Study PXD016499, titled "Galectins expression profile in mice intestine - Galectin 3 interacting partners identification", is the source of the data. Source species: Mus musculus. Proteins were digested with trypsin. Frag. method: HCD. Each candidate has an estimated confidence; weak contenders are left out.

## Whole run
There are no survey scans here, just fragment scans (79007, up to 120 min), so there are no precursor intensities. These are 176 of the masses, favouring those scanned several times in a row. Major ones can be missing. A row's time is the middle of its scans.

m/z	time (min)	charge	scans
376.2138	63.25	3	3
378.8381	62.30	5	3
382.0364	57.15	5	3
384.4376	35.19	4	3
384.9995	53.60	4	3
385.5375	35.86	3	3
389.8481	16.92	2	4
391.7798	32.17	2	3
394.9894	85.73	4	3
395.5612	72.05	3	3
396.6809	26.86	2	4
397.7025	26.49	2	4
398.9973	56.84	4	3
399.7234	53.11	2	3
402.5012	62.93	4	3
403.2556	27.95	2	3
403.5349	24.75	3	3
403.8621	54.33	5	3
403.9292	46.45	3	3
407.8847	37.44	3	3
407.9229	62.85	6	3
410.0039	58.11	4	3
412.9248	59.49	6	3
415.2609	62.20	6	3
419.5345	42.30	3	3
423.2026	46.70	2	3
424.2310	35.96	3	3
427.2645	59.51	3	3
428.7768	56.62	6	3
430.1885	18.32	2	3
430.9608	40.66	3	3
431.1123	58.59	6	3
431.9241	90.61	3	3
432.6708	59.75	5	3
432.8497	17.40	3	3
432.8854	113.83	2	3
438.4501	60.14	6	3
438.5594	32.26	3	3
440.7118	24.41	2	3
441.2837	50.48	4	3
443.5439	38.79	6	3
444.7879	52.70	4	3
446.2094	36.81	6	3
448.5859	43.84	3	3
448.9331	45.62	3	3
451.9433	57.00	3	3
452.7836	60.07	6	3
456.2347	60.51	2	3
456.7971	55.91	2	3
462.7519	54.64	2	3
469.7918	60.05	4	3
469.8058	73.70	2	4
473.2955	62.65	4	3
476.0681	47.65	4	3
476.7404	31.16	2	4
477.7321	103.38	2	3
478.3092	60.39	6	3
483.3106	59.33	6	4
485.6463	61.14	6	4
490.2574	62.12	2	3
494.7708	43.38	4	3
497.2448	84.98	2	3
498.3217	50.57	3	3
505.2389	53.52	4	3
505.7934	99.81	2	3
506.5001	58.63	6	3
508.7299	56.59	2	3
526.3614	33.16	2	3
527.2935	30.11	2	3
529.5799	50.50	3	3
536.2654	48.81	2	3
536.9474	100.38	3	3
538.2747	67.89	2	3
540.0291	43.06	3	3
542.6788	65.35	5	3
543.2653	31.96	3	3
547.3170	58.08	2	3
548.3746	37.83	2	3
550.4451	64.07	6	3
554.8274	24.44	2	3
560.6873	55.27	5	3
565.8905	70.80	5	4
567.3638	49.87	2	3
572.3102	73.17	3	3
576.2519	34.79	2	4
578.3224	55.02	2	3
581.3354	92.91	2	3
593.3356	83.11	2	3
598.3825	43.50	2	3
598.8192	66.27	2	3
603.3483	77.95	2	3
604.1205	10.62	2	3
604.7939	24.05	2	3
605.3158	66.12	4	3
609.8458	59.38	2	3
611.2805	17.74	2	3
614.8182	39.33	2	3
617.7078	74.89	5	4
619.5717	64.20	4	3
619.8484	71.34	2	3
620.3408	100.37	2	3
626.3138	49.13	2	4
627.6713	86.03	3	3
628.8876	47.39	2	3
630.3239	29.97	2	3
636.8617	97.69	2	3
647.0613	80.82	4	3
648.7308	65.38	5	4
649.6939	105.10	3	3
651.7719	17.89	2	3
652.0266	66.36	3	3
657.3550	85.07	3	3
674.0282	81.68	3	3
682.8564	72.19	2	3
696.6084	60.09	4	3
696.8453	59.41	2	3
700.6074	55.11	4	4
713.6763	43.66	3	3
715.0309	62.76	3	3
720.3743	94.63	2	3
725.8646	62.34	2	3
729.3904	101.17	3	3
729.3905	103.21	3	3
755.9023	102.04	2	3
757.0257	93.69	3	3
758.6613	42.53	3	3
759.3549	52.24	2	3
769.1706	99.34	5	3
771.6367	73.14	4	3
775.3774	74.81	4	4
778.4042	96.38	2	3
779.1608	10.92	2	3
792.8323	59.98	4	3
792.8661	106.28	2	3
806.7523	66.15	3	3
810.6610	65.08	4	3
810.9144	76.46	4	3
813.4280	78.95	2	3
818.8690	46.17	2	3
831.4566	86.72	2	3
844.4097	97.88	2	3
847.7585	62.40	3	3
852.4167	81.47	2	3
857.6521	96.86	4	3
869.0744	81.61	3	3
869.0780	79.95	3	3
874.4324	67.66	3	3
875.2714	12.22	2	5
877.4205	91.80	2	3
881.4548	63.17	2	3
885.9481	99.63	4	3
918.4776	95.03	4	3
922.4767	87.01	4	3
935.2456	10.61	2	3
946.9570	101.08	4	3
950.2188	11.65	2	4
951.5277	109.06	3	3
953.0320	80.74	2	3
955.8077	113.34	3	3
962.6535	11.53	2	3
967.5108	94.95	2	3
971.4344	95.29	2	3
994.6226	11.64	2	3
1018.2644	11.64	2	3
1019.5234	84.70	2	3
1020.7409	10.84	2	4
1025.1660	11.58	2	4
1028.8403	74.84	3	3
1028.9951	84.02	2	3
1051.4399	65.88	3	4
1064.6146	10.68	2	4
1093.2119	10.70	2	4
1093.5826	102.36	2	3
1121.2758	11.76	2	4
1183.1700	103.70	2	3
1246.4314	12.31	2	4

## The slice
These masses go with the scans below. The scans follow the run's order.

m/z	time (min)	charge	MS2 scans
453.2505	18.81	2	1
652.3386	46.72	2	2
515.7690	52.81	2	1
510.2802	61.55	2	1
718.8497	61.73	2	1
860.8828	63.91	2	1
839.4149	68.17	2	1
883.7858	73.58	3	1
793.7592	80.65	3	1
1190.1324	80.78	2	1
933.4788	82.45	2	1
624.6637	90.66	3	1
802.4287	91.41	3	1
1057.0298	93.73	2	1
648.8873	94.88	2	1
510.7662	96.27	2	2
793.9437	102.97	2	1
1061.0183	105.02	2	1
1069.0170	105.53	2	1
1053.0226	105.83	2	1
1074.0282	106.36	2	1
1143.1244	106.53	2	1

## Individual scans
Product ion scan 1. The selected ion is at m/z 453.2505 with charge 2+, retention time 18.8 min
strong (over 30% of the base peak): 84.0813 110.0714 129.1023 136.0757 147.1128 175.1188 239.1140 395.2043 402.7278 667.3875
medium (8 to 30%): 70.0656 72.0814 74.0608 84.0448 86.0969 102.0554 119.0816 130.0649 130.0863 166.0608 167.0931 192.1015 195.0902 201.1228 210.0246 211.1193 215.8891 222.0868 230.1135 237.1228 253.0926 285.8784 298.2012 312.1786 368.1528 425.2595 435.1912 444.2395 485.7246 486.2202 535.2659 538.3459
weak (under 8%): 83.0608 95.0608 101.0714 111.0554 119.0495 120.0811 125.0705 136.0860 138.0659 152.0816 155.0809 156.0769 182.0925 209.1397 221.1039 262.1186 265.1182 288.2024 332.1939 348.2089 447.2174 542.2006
Ranking:
#1 THELLHR, probability 0.99
Peaks accounted for: 239.11 b2; 667.39 y5; 175.12 y1; 402.73 y6 2+; 110.07 H immonium; 86.10 L/I immonium; 538.35 y4; 368.15 b3; 74.06 a1; 84.04 E-H2O immonium; 211.12 a2; 102.06 E immonium; 425.26 y3; 312.18 y2; 221.10 b2-H2O

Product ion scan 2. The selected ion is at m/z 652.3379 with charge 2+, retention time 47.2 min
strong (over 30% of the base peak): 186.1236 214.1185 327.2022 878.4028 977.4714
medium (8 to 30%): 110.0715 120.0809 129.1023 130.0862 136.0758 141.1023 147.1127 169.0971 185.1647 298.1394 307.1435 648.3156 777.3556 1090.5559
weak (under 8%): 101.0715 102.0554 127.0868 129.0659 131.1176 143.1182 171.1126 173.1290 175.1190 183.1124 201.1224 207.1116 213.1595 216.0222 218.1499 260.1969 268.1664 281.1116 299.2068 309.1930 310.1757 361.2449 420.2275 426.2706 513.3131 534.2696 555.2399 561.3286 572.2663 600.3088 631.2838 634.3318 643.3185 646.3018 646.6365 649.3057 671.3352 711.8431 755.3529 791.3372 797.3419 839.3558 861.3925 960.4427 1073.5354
Ranking:
#1 NVLVTENNLC[+57.0215]K, probability 0.99
Peaks accounted for: 186.12 a2; 214.12 b2; 878.40 y7; 327.20 b3; 977.47 y8; 1090.56 y9; 147.11 y1; 129.10 y1-H2O; 307.14 y2; 185.16 internal VL-CO; 130.09 y1-NH3; 648.32 y5; 777.36 y6; 213.16 internal VL; 534.27 y4; 420.23 y3; 299.21 a3; 201.12 internal VT; 183.11 internal VT-H2O; 310.18 b3-NH3; 173.13 internal VT-CO; 102.06 E immonium; 309.19 b3-H2O; 960.44 y8-NH3; 1073.54 y9-NH3; 631.28 y5-NH3; 426.27 b4

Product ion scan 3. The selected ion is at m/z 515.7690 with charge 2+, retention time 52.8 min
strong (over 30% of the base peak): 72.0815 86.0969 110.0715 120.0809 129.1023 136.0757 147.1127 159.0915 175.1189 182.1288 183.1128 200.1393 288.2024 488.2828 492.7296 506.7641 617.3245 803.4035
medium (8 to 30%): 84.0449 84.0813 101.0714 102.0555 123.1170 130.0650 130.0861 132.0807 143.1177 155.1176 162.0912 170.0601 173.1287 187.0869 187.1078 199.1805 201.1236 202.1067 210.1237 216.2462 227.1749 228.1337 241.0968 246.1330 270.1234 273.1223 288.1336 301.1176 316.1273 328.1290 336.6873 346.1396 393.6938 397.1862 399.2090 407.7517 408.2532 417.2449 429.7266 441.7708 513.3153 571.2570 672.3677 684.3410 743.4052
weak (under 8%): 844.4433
Ranking:
#1 QVWEAEIR, probability 0.90
#2 WTAPEALSR, probability 0.05
More than one sequence is compatible with the scan.
Peaks accounted for, assuming the first: 86.10 L/I immonium; 159.09 W immonium; 175.12 y1; 803.40 y6; 200.14 a2; 488.28 y4; 506.76 parent-H2O 2+; 288.20 y2; 617.32 y5; 72.08 V immonium; 210.12 b2-H2O; 102.06 E immonium; 393.69 y6-NH3 2+; 84.04 E-H2O immonium; 228.13 b2; 101.07 a1; 417.24 y3; 397.19 b3-NH3

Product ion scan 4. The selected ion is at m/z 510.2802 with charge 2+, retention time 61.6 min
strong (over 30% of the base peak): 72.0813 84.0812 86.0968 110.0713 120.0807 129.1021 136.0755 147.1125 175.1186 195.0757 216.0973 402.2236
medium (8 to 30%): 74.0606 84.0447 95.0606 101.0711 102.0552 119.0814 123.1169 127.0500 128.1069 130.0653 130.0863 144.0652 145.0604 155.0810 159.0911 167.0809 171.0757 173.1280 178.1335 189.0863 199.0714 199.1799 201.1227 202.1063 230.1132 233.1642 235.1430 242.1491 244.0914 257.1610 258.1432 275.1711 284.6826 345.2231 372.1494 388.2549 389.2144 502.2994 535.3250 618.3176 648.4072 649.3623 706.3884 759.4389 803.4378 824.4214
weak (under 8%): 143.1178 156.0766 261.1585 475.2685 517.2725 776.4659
Ranking:
#1 [+57.0215]-DAQLFIQK, probability 0.45
#2 D[+57.0215]AQLFIQK, probability 0.25
#3 anything else, probability 0.30
The site of the modification is ambiguous.
Peaks accounted for, assuming the first: 86.10 L/I immonium; 216.10 a2; 129.10 y1-H2O; 120.08 F immonium; 147.11 y1; 84.08 K-NH3 immonium; 145.06 a1; 244.09 b2; 101.07 Q immonium; 84.04 Q-NH3 immonium; 130.09 y1-NH3; 535.33 y4; 258.14 y2-NH3; 275.17 y2; 648.41 y5; 388.25 y3; 502.30 internal QLFI; 257.16 y2-H2O; 372.15 b3; 759.44 y6-NH3; 776.47 y6

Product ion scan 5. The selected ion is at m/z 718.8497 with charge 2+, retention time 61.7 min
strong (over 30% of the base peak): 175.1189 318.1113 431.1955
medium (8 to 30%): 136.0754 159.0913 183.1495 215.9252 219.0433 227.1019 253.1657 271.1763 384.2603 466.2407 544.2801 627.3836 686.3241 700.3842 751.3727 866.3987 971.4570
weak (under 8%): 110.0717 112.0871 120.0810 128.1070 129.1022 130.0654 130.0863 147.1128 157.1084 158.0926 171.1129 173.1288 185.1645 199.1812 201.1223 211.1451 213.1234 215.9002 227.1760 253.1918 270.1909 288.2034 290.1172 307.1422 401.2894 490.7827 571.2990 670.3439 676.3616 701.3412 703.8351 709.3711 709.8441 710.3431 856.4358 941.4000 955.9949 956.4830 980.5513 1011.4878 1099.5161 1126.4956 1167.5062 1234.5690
Ranking:
#1 IRWDDGLDQYR, probability 0.99
Peaks accounted for: 175.12 y1; 751.37 y6; 686.32 b5; 971.46 b8; 466.24 y3; 136.08 Y immonium; 253.17 b2-NH3; 159.09 W immonium; 866.40 y7; 710.34 parent-H2O 2+ isotope; 158.09 y1-NH3; 1167.51 y9; 571.30 b4; 157.11 y1-H2O; 709.84 parent-H2O 2+; 112.09 R-NH3 immonium; 270.19 b2; 1099.52 b9; 856.44 b7

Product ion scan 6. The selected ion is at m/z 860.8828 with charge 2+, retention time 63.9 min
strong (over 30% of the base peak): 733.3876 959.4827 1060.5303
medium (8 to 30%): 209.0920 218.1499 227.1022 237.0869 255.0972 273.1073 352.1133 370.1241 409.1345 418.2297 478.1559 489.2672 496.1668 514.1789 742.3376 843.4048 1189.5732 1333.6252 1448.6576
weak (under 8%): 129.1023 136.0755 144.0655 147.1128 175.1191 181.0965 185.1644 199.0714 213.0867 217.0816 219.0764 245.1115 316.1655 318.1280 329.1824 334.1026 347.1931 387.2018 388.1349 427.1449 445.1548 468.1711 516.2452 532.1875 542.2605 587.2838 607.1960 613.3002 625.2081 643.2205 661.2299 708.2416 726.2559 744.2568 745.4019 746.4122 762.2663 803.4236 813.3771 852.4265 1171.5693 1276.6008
Ranking:
#1 [+42.0106]-ETDGSETPEPFAAEAK, probability 0.80
#2 anything else, probability 0.20
Peaks accounted for: 959.48 y9; 733.39 y7; 1060.53 y10; 1189.57 y11; 209.09 internal PE-H2O; 255.10 b2-H2O; 418.23 y4; 514.18 b5-H2O; 218.15 y2; 489.27 y5; 227.10 internal PE; 370.12 b3-H2O; 1333.63 y13; 1448.66 y14; 273.11 b2; 1276.60 y12; 144.07 a1; 427.14 b4-H2O; 643.22 b6-H2O; 445.15 b4; 245.11 a2; 388.13 b3; 613.30 internal PEPFAA; 516.25 internal PFAAE; 147.11 y1; 532.19 b5; 347.19 y3; 199.07 internal TD-H2O; 329.18 y3-H2O; 587.28 internal PFAAEA; 129.10 y1-H2O; 387.20 internal PFAA; 1171.57 y11-H2O; 318.13 internal SET; 217.08 internal TD; 661.23 b6; 542.26 internal PEPFA; 316.17 internal PFA

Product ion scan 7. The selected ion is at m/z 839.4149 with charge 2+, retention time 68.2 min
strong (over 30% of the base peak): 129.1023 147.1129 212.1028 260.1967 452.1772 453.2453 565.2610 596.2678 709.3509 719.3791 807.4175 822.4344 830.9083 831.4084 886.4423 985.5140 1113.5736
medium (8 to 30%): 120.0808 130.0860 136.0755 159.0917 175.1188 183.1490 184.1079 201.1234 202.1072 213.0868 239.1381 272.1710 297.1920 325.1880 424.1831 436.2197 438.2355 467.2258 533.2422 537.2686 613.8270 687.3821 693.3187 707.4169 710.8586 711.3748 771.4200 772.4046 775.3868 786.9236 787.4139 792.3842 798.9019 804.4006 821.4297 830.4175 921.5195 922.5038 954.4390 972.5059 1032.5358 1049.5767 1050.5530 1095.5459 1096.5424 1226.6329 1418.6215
Ranking:
#1 [-17.0265]-QEPNLQVDHM[+15.9949]NLLK, probability 0.99
Peaks accounted for: 212.10 internal PN; 452.18 b4; 565.26 b5; 807.42 parent-CH4SO 2+; 719.38 y12 2+; 147.11 y1; 129.10 y1-H2O; 985.51 y8; 886.44 y7; 831.41 parent-NH3 2+ isotope; 453.25 internal PNLQ; 260.20 y2; 830.91 parent-NH3 2+; 1113.57 y9; 325.19 internal PNL; 687.38 y12-CH4SO 2+; 130.09 y1-NH3; 771.42 y6; 921.52 y8-CH4SO; 1049.58 y9-CH4SO; 537.27 a5; 1418.62 b12; 184.11 internal PN-CO; 1096.54 y9-NH3; 830.42 parent-H2O 2+; 213.09 a2; 707.42 y6-CH4SO; 710.86 y12-NH3 2+; 424.18 a4; 693.32 b6; 775.39 y13-NH3 2+; 613.83 y10 2+; 792.38 b7; 1095.55 y9-H2O

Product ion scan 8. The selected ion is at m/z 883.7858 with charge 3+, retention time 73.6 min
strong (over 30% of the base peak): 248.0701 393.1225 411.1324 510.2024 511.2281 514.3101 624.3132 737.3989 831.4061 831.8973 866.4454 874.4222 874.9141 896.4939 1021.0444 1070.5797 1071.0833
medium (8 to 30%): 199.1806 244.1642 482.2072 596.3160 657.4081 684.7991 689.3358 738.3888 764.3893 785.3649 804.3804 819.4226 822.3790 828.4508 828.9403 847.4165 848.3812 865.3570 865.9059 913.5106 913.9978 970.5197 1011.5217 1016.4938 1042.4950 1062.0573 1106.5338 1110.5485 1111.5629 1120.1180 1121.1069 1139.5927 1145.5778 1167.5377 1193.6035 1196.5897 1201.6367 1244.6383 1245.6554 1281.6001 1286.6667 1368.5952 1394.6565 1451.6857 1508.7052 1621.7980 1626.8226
Ranking:
#1 C[+57.0215]SYVVTNGLGVNVFKDPVADPNKR, probability 0.90
Peaks accounted for: 1071.08 y20 2+ isotope; 514.31 y4; 896.49 y8; 411.13 b3; 1021.04 y19 2+; 1070.58 y20 2+; 393.12 b3-H2O; 510.20 b4; 248.07 b2; 1120.12 y21 2+; 1011.52 y9; 970.52 y18 2+; 828.45 y15 2+; 482.21 a4; 1201.64 y22 2+; 1062.06 y20-NH3 2+; 1621.80 b15-NH3
Likely interfering peptide: GRVNFDDYTVNLGGLK (2+), giving 689.34 b6; 1167.54 b10; 1451.69 b13; 1508.71 b14

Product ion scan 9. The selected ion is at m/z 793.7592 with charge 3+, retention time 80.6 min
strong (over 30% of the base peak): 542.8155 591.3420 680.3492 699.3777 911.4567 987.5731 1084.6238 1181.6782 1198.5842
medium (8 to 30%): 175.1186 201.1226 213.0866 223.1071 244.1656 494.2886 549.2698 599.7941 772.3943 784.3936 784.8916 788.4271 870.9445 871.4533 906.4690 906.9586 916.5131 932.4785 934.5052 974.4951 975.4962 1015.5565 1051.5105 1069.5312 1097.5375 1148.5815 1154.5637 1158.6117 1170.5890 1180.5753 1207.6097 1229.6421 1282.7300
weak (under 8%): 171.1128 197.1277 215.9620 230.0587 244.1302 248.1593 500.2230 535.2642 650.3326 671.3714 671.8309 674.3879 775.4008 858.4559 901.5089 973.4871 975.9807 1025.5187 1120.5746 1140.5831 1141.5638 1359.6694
Ranking:
#1 VREVSQPDWTPPPEVTLSLTK, probability 0.90
Peaks accounted for: 591.34 y11 2+; 1181.68 y11; 542.82 y10 2+; 1198.58 b10; 911.46 b8; 699.38 b6; 1084.62 y10; 987.57 y9; 1170.59 a10; 1097.54 b9; 1180.58 b10-H2O; 213.09 internal PD; 494.29 y9 2+; 599.79 b10 2+; 549.27 b9 2+; 1282.73 y12; 201.12 internal VT; 248.16 y2

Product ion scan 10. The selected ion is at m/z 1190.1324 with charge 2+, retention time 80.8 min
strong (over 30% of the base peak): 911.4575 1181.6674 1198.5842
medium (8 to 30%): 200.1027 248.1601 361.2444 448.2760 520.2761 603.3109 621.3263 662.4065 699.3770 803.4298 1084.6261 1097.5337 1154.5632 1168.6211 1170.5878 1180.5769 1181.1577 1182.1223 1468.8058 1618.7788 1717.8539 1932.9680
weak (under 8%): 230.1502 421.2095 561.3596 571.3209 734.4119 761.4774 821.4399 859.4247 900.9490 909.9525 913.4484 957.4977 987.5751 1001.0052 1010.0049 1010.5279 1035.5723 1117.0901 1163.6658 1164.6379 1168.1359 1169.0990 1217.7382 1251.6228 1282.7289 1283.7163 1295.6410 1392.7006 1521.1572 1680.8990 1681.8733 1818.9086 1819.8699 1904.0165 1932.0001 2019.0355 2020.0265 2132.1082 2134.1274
The same neutral mass as scan 9, at another charge and at about the same time. The peaks in common include scan 9's b8, b9, b10, y2, y9, y10, y11 and y12.
Ranking:
#1 VREVSQPDWTPPPEVTLSLTK, probability 0.99
Peaks accounted for: 1198.58 b10; 1181.67 y11; 911.46 b8; 699.38 b6; 448.28 y4; 248.16 y2; 520.28 internal PPPEV; 1468.81 y13; 1180.58 b10-H2O; 1097.53 b9; 1084.63 y10; 662.41 y6; 361.24 y3; 1170.59 a10; 621.33 internal PPPEVT; 1717.85 b15; 1618.78 b14; 561.36 y5; 1282.73 y12; 1932.00 b17; 2132.11 b19; 909.95 b16 2+; 1680.90 y15; 1001.01 b18-H2O 2+; 1163.67 y11-H2O; 761.48 y7; 900.95 b16-H2O 2+; 859.42 b15 2+; 987.58 y9; 421.21 internal PPPE; 2020.03 b18 isotope; 1818.91 b16; 1010.00 b18 2+; 1295.64 b11; 571.32 b5; 2019.04 b18; 1117.09 b20 2+; 1164.64 y11-NH3; 957.50 b17-H2O 2+; 230.15 y2-H2O; 1392.70 b12

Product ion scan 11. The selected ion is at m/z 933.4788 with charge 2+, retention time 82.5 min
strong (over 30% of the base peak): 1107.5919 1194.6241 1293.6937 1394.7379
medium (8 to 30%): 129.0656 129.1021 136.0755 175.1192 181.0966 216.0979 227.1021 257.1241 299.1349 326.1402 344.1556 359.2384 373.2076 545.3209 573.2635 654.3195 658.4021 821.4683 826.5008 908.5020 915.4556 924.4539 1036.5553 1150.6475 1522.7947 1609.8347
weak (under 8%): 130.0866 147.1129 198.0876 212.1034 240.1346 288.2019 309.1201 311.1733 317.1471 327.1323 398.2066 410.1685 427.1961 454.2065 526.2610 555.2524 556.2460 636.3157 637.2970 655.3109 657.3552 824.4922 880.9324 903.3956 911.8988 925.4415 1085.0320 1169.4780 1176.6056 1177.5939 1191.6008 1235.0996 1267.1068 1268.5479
Ranking:
#1 GAQSQTVSAQSYIWALR, probability 0.99
Peaks accounted for: 1194.62 y10; 1394.74 y12; 1293.69 y11; 1107.59 y9; 545.32 y4; 1036.56 y8; 908.50 y7; 257.12 b3; 175.12 y1; 359.24 y3; 344.16 b4; 1609.83 y14; 216.10 internal QS; 136.08 Y immonium; 658.40 y5; 299.13 internal SQT-H2O; 654.32 b7-H2O; 1522.79 y13; 821.47 y6; 129.07 b2; 573.26 b6; 555.25 b6-H2O; 655.31 b7-NH3; 288.20 y2; 327.13 b4-NH3; 317.15 internal SQT; 198.09 internal QS-H2O; 1177.59 y10-NH3; 454.21 b5-H2O; 1176.61 y10-H2O

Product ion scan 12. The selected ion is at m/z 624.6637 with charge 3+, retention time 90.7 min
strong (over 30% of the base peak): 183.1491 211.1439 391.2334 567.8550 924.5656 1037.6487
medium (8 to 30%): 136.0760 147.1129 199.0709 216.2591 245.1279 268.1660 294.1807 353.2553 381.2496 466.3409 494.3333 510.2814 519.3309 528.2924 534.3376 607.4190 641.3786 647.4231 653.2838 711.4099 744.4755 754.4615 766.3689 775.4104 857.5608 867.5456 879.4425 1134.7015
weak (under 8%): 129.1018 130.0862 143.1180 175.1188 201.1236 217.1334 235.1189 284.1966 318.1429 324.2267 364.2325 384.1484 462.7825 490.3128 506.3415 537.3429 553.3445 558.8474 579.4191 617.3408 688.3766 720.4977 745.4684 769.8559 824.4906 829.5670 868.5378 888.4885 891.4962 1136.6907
Ranking: unknown
Seems to contain ions of: LPLGLLLHPFK (2+), giving 147.11 y1; 211.14 b2; 294.18 y2; 324.23 b3; 381.25 b4; 391.23 y3; 494.33 b5; 528.29 y4; 607.42 b6; 641.38 y5; 720.50 b7; 754.46 y6; 857.56 b8; 867.55 y7; 924.57 y8; 1037.65 y9; 1134.70 y10

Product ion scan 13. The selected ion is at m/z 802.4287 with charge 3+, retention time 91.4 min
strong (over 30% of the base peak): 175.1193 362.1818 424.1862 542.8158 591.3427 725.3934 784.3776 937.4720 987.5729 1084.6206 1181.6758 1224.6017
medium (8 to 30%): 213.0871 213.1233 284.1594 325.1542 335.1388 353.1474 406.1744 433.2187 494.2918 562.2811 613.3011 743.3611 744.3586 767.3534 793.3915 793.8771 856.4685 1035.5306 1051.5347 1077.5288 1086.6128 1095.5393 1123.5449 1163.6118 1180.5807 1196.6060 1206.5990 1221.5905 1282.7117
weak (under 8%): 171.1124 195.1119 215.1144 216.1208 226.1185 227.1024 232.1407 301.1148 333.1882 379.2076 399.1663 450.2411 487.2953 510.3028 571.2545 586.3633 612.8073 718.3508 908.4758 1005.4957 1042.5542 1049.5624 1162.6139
Ranking: unidentified

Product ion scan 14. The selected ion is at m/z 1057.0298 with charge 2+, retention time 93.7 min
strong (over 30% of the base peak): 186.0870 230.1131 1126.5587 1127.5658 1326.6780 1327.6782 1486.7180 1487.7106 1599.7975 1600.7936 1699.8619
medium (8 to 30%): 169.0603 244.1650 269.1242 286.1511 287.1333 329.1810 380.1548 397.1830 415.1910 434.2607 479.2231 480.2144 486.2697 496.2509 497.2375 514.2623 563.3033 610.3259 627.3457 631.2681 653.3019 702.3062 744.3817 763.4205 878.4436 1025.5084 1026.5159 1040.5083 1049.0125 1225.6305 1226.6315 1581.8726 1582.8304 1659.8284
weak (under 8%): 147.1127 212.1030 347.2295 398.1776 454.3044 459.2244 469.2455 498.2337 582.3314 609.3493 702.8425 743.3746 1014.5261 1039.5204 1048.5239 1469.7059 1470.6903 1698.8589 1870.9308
Ranking:
#1 GQTQVLC[+57.0215]TVTFDSLESSIK, probability 0.99
Peaks accounted for: 1127.57 y10 isotope; 1126.56 y10; 1327.68 y12 isotope; 1486.72 y13; 1599.80 y14; 186.09 b2; 1326.68 y12; 1226.63 y11 isotope; 763.42 y7; 329.18 internal TQV; 514.26 b5; 1026.52 y9 isotope; 1225.63 y11; 1025.51 y9; 434.26 y4; 878.44 y8; 497.24 b5-NH3; 269.12 b3-H2O; 563.30 y5; 397.18 b4-H2O; 627.35 b6; 496.25 b5-H2O; 287.13 b3; 169.06 b2-NH3; 415.19 b4; 610.33 b6-NH3; 486.27 a5; 1698.86 y15; 1048.52 parent-NH3 2+; 147.11 y1; 347.23 y3

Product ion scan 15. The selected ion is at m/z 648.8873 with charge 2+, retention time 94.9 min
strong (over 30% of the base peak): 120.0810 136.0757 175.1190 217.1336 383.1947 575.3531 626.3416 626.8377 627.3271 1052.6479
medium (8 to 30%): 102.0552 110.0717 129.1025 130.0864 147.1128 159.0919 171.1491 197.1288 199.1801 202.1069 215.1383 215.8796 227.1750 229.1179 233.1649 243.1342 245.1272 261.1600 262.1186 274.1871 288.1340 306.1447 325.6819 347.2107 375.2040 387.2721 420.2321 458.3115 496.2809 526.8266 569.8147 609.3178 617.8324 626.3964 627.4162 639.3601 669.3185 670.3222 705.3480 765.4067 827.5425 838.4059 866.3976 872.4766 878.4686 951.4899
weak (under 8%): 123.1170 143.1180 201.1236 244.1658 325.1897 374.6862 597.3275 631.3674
Ranking:
#1 FPPQAELLLLR, probability 0.99
Peaks accounted for: 175.12 y1; 120.08 F immonium; 575.35 y10 2+; 1052.65 y9; 217.13 a2; 670.32 b6; 526.83 y9 2+; 245.13 b2; 102.06 E immonium; 827.54 y7

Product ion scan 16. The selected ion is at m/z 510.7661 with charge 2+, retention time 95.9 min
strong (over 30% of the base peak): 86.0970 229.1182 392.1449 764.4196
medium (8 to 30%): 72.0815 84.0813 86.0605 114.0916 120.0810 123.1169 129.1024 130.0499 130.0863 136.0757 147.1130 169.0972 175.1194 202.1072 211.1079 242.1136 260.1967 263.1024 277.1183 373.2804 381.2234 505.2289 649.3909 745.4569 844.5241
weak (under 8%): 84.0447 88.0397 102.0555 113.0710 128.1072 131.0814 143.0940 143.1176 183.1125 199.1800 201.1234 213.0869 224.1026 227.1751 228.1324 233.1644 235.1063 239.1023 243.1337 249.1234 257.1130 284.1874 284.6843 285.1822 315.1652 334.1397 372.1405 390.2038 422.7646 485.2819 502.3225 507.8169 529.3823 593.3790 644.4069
Ranking:
#1 [+42.0106]-DVDFELIK, probability 0.80
#2 anything else, probability 0.20
Peaks accounted for: 229.12 a2; 392.14 internal DFE; 86.10 L/I immonium; 764.42 y6; 72.08 V immonium; 120.08 F immonium; 147.11 y1; 505.23 internal DFEL; 130.05 a1; 260.20 y2; 129.10 y1-H2O; 277.12 internal FE; 130.09 y1-NH3; 649.39 y5; 84.08 K-NH3 immonium; 263.10 internal DF; 373.28 y3; 257.11 b2; 235.11 internal DF-CO; 249.12 internal FE-CO; 239.10 b2-H2O; 372.14 b3; 390.20 internal FEL; 102.06 E immonium; 199.18 internal LI-CO; 502.32 y4; 227.18 internal LI; 243.13 internal EL; 84.04 E-H2O immonium; 88.04 D immonium

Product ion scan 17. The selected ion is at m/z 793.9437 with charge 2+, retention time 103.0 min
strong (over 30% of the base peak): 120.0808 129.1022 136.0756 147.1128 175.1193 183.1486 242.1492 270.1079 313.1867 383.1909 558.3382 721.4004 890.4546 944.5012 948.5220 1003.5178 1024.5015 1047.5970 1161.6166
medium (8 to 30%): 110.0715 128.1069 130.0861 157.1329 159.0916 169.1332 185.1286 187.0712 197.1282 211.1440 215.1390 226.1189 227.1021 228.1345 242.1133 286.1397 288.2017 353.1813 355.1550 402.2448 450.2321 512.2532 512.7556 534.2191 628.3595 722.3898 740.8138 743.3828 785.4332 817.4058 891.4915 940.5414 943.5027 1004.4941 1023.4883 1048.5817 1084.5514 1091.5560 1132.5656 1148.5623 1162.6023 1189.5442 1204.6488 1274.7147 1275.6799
Ranking:
#1 ALQLGTLFS[+27.9949]PAEALK, probability 0.90
Peaks accounted for: 120.08 F immonium; 129.10 y1-H2O; 313.19 b3; 890.45 y8; 1161.62 y11; 147.11 y1; 185.13 b2; 785.43 parent-NH3 2+; 157.13 a2; 1274.71 y12; 130.09 y1-NH3; 628.36 y6; 743.38 y7

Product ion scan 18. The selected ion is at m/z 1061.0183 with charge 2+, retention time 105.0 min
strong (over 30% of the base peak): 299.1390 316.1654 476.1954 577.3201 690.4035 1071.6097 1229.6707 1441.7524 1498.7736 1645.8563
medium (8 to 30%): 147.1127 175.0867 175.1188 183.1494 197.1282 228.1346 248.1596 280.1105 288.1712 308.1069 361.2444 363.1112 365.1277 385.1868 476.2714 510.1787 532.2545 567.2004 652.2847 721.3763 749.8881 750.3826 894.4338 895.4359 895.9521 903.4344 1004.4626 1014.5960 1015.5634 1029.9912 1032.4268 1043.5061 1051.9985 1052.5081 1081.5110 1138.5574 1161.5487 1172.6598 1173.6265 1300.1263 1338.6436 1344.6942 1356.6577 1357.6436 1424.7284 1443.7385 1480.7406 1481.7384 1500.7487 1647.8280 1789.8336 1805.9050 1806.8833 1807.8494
Ranking:
#1 IW[+15.9949]C[+57.0215]FGPDGTGPNILTDITK, probability 0.90
Peaks accounted for: 1498.77 y15; 316.17 b2; 1441.75 y14; 476.20 b3; 1071.61 y10; 1229.67 y12; 577.32 y5; 1645.86 y16; 690.40 y6; 1014.60 y9; 248.16 y2; 365.13 internal C[+57.0215]FG; 288.17 a2; 1052.51 parent-NH3 2+; 476.27 y4; 280.11 internal C[+57.0215]F-CO; 363.11 internal W[+15.9949]C[+57.0215]; 1172.66 y11; 1481.74 y15-NH3; 1052.00 parent-H2O 2+; 749.89 y15 2+; 1480.74 y15-H2O; 308.11 internal C[+57.0215]F; 1424.73 y14-NH3; 361.24 y3; 567.20 internal W[+15.9949]C[+57.0215]FG; 1032.43 b9-H2O; 1004.46 y18 2+; 903.43 y17 2+; 147.11 y1; 894.43 y17-H2O 2+; 510.18 internal W[+15.9949]C[+57.0215]F; 721.38 y14 2+; 1344.69 y13; 228.13 internal NI

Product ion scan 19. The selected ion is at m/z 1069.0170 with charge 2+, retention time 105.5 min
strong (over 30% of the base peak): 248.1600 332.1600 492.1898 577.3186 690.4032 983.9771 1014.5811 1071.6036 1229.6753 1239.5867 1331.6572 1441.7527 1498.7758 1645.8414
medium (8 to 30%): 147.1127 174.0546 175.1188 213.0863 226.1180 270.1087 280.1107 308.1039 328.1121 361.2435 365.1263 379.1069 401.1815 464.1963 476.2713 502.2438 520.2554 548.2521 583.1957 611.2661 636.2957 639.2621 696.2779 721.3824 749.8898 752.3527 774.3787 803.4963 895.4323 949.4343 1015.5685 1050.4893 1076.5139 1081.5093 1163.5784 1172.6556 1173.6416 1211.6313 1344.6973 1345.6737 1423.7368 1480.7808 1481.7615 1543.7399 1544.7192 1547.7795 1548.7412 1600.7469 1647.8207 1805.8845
Compared with scan 18, the neutral mass is about 16.00 Da heavier. Shared peaks include scan 18's y11, y12, y13, y14, y14 2+, y15, y15 2+ and y16. Moved by the same mass: that scan's b2 to 332.16, b3 to 492.19.
Ranking:
#1 IW[+31.9898]C[+57.0215]FGPDGTGPNILTDITK, probability 0.90
Peaks accounted for: 1498.78 y15; 1441.75 y14; 1071.60 y10; 492.19 b3; 332.16 b2; 690.40 y6; 1229.68 y12; 577.32 y5; 1014.58 y9; 1645.84 y16; 248.16 y2; 476.27 y4; 464.20 a3; 1172.66 y11; 365.13 internal C[+57.0215]FG; 379.11 internal W[+31.9898]C[+57.0215]; 280.11 internal C[+57.0215]F-CO; 696.28 b5; 361.24 y3; 583.20 internal W[+31.9898]C[+57.0215]FG; 749.89 y15 2+; 1423.74 y14-H2O; 1344.70 y13; 1805.88 y17; 721.38 y14 2+; 270.11 internal GPD; 147.11 y1; 308.10 internal C[+57.0215]F; 213.09 internal PD; 611.27 a4; 639.26 b4

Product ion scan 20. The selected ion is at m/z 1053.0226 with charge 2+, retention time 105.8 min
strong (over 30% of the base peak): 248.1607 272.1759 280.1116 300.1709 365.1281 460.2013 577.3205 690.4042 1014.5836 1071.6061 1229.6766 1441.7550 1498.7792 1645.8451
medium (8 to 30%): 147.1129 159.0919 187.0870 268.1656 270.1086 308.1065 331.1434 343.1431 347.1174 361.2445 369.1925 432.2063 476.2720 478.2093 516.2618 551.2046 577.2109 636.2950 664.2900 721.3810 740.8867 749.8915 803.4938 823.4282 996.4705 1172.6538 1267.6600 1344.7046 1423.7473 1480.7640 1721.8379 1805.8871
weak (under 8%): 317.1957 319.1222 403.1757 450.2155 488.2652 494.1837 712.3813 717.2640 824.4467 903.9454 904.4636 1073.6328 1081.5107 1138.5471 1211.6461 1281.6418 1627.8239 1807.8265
Relative to scan 18, this peptide measures about 15.99 Da lighter. The peaks in common include that scan's y11, y12, y13, y14, y14 2+, y15, y15 2+ and y16. Shifted by that mass: that scan's b2 to 300.17, b3 to 460.20.
Ranking:
#1 IWC[+57.0215]FGPDGTGPNILTDITK, probability 0.99
Peaks accounted for: 300.17 b2; 1498.78 y15; 460.20 b3; 1441.76 y14; 1071.61 y10; 1229.68 y12; 1645.85 y16; 690.40 y6; 577.32 y5; 272.18 a2; 365.13 internal C[+57.0215]FG; 280.11 internal C[+57.0215]F-CO; 1014.58 y9; 248.16 y2; 476.27 y4; 347.12 internal WC[+57.0215]; 749.89 y15 2+; 1172.65 y11; 159.09 W immonium; 308.11 internal C[+57.0215]F; 721.38 y14 2+; 1805.89 y17; 361.24 y3; 1480.76 y15-H2O; 664.29 b5; 1344.70 y13; 1423.75 y14-H2O; 740.89 y15-H2O 2+; 803.49 y7; 432.21 a3; 551.20 internal WC[+57.0215]FG; 823.43 y16 2+; 636.30 a5; 270.11 internal GPD; 147.11 y1; 494.18 internal WC[+57.0215]F; 319.12 internal WC[+57.0215]-CO; 1627.82 y16-H2O; 712.38 y14-H2O 2+

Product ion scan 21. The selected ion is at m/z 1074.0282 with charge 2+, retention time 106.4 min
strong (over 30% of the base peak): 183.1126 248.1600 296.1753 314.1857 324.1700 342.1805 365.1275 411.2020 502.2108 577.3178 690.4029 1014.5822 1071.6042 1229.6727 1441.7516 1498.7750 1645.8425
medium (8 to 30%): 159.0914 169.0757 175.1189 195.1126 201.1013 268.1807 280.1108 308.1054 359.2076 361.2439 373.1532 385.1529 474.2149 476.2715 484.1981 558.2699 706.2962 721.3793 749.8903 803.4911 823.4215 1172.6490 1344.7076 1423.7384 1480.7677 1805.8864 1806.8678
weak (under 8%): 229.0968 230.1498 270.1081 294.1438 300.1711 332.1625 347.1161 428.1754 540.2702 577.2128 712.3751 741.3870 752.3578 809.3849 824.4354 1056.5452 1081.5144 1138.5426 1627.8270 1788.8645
Relative to scan 20, the neutral mass is about 42.01 Da heavier. Shared peaks include scan 20's y13, y14, y14 2+, y15, y15 2+, y16, y16 2+ and y17. Shifted by that mass: that scan's b2 to 342.18, b3 to 502.21, b5 to 706.30.
Ranking:
#1 [+42.0106]-IWC[+57.0215]FGPDGTGPNILTDITK, probability 0.75
#2 anything else, probability 0.25
Peaks accounted for: 342.18 b2; 1498.78 y15; 502.21 b3; 1071.60 y10; 1441.75 y14; 314.19 a2; 1229.67 y12; 690.40 y6; 1645.84 y16; 324.17 b2-H2O; 577.32 y5; 1014.58 y9; 365.13 internal C[+57.0215]FG; 248.16 y2; 476.27 y4; 1805.89 y17; 1172.65 y11; 721.38 y14 2+; 474.21 a3; 159.09 W immonium; 749.89 y15 2+; 361.24 y3; 706.30 b5; 308.11 internal C[+57.0215]F; 280.11 internal C[+57.0215]F-CO; 1480.77 y15-H2O; 484.20 b3-H2O; 1423.74 y14-H2O; 803.49 y7; 1344.71 y13; 823.42 y16 2+; 712.38 y14-H2O 2+; 428.18 internal PDGTG; 230.15 y2-H2O; 1627.83 y16-H2O; 347.12 internal WC[+57.0215]; 270.11 internal GPD

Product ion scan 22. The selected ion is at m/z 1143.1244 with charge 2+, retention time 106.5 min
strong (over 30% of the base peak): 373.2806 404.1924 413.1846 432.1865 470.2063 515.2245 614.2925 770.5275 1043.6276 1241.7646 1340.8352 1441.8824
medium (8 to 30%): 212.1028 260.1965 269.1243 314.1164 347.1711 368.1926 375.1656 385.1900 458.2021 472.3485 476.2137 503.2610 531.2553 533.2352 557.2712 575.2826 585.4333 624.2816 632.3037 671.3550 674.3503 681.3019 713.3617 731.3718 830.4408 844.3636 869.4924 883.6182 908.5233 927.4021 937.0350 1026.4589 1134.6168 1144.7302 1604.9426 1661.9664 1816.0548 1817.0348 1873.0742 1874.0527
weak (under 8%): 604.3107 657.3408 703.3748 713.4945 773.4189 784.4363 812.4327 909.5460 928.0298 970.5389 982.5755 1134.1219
Ranking:
#1 C[+39.9949]VAVGPGGYTVVVC[+57.0215]IGQIVLLK, probability 0.70
#2 anything else, probability 0.30
Peaks accounted for: 1241.76 y11; 1043.63 y9; 1441.88 y13; 413.18 b4; 470.21 b5; 1340.84 y12; 373.28 y3; 472.35 y4; 681.30 b8; 314.12 b3; 385.19 a4; 269.12 internal GPGG; 908.52 y17 2+; 937.04 y18 2+; 260.20 y2; 375.17 internal PGGY; 212.10 internal GPG; 844.36 b9; 624.28 b7; 1604.94 y14; 1873.07 y18; 575.28 internal PGGYTV; 1816.05 y17; 585.43 y5; 476.21 internal PGGYT; 1661.97 y15; 927.40 b10-H2O; 1134.62 parent-NH3 2+; 713.49 y6; 928.03 y18-H2O 2+; 1134.12 parent-H2O 2+

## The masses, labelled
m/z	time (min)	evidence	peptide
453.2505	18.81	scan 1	THELLHR
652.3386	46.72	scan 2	NVLVTENNLC[+57.0215]K
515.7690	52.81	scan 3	QVWEAEIR
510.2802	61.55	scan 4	[+57.0215]-DAQLFIQK (only a guess)
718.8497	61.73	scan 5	IRWDDGLDQYR
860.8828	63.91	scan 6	[+42.0106]-ETDGSETPEPFAAEAK (uncertain)
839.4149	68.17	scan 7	[-17.0265]-QEPNLQVDHM[+15.9949]NLLK
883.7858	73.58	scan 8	C[+57.0215]SYVVTNGLGVNVFKDPVADPNKR
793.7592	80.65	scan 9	VREVSQPDWTPPPEVTLSLTK
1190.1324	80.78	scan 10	VREVSQPDWTPPPEVTLSLTK
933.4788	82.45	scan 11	GAQSQTVSAQSYIWALR
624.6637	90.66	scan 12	no label
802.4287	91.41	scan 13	no label
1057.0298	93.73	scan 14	GQTQVLC[+57.0215]TVTFDSLESSIK
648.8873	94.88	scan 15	FPPQAELLLLR
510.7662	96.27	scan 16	[+42.0106]-DVDFELIK (uncertain)
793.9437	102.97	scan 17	ALQLGTLFS[+27.9949]PAEALK
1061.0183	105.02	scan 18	IW[+15.9949]C[+57.0215]FGPDGTGPNILTDITK
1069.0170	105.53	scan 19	IW[+31.9898]C[+57.0215]FGPDGTGPNILTDITK
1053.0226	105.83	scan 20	IWC[+57.0215]FGPDGTGPNILTDITK
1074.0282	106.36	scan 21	[+42.0106]-IWC[+57.0215]FGPDGTGPNILTDITK (uncertain)
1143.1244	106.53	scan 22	C[+39.9949]VAVGPGGYTVVVC[+57.0215]IGQIVLLK (uncertain)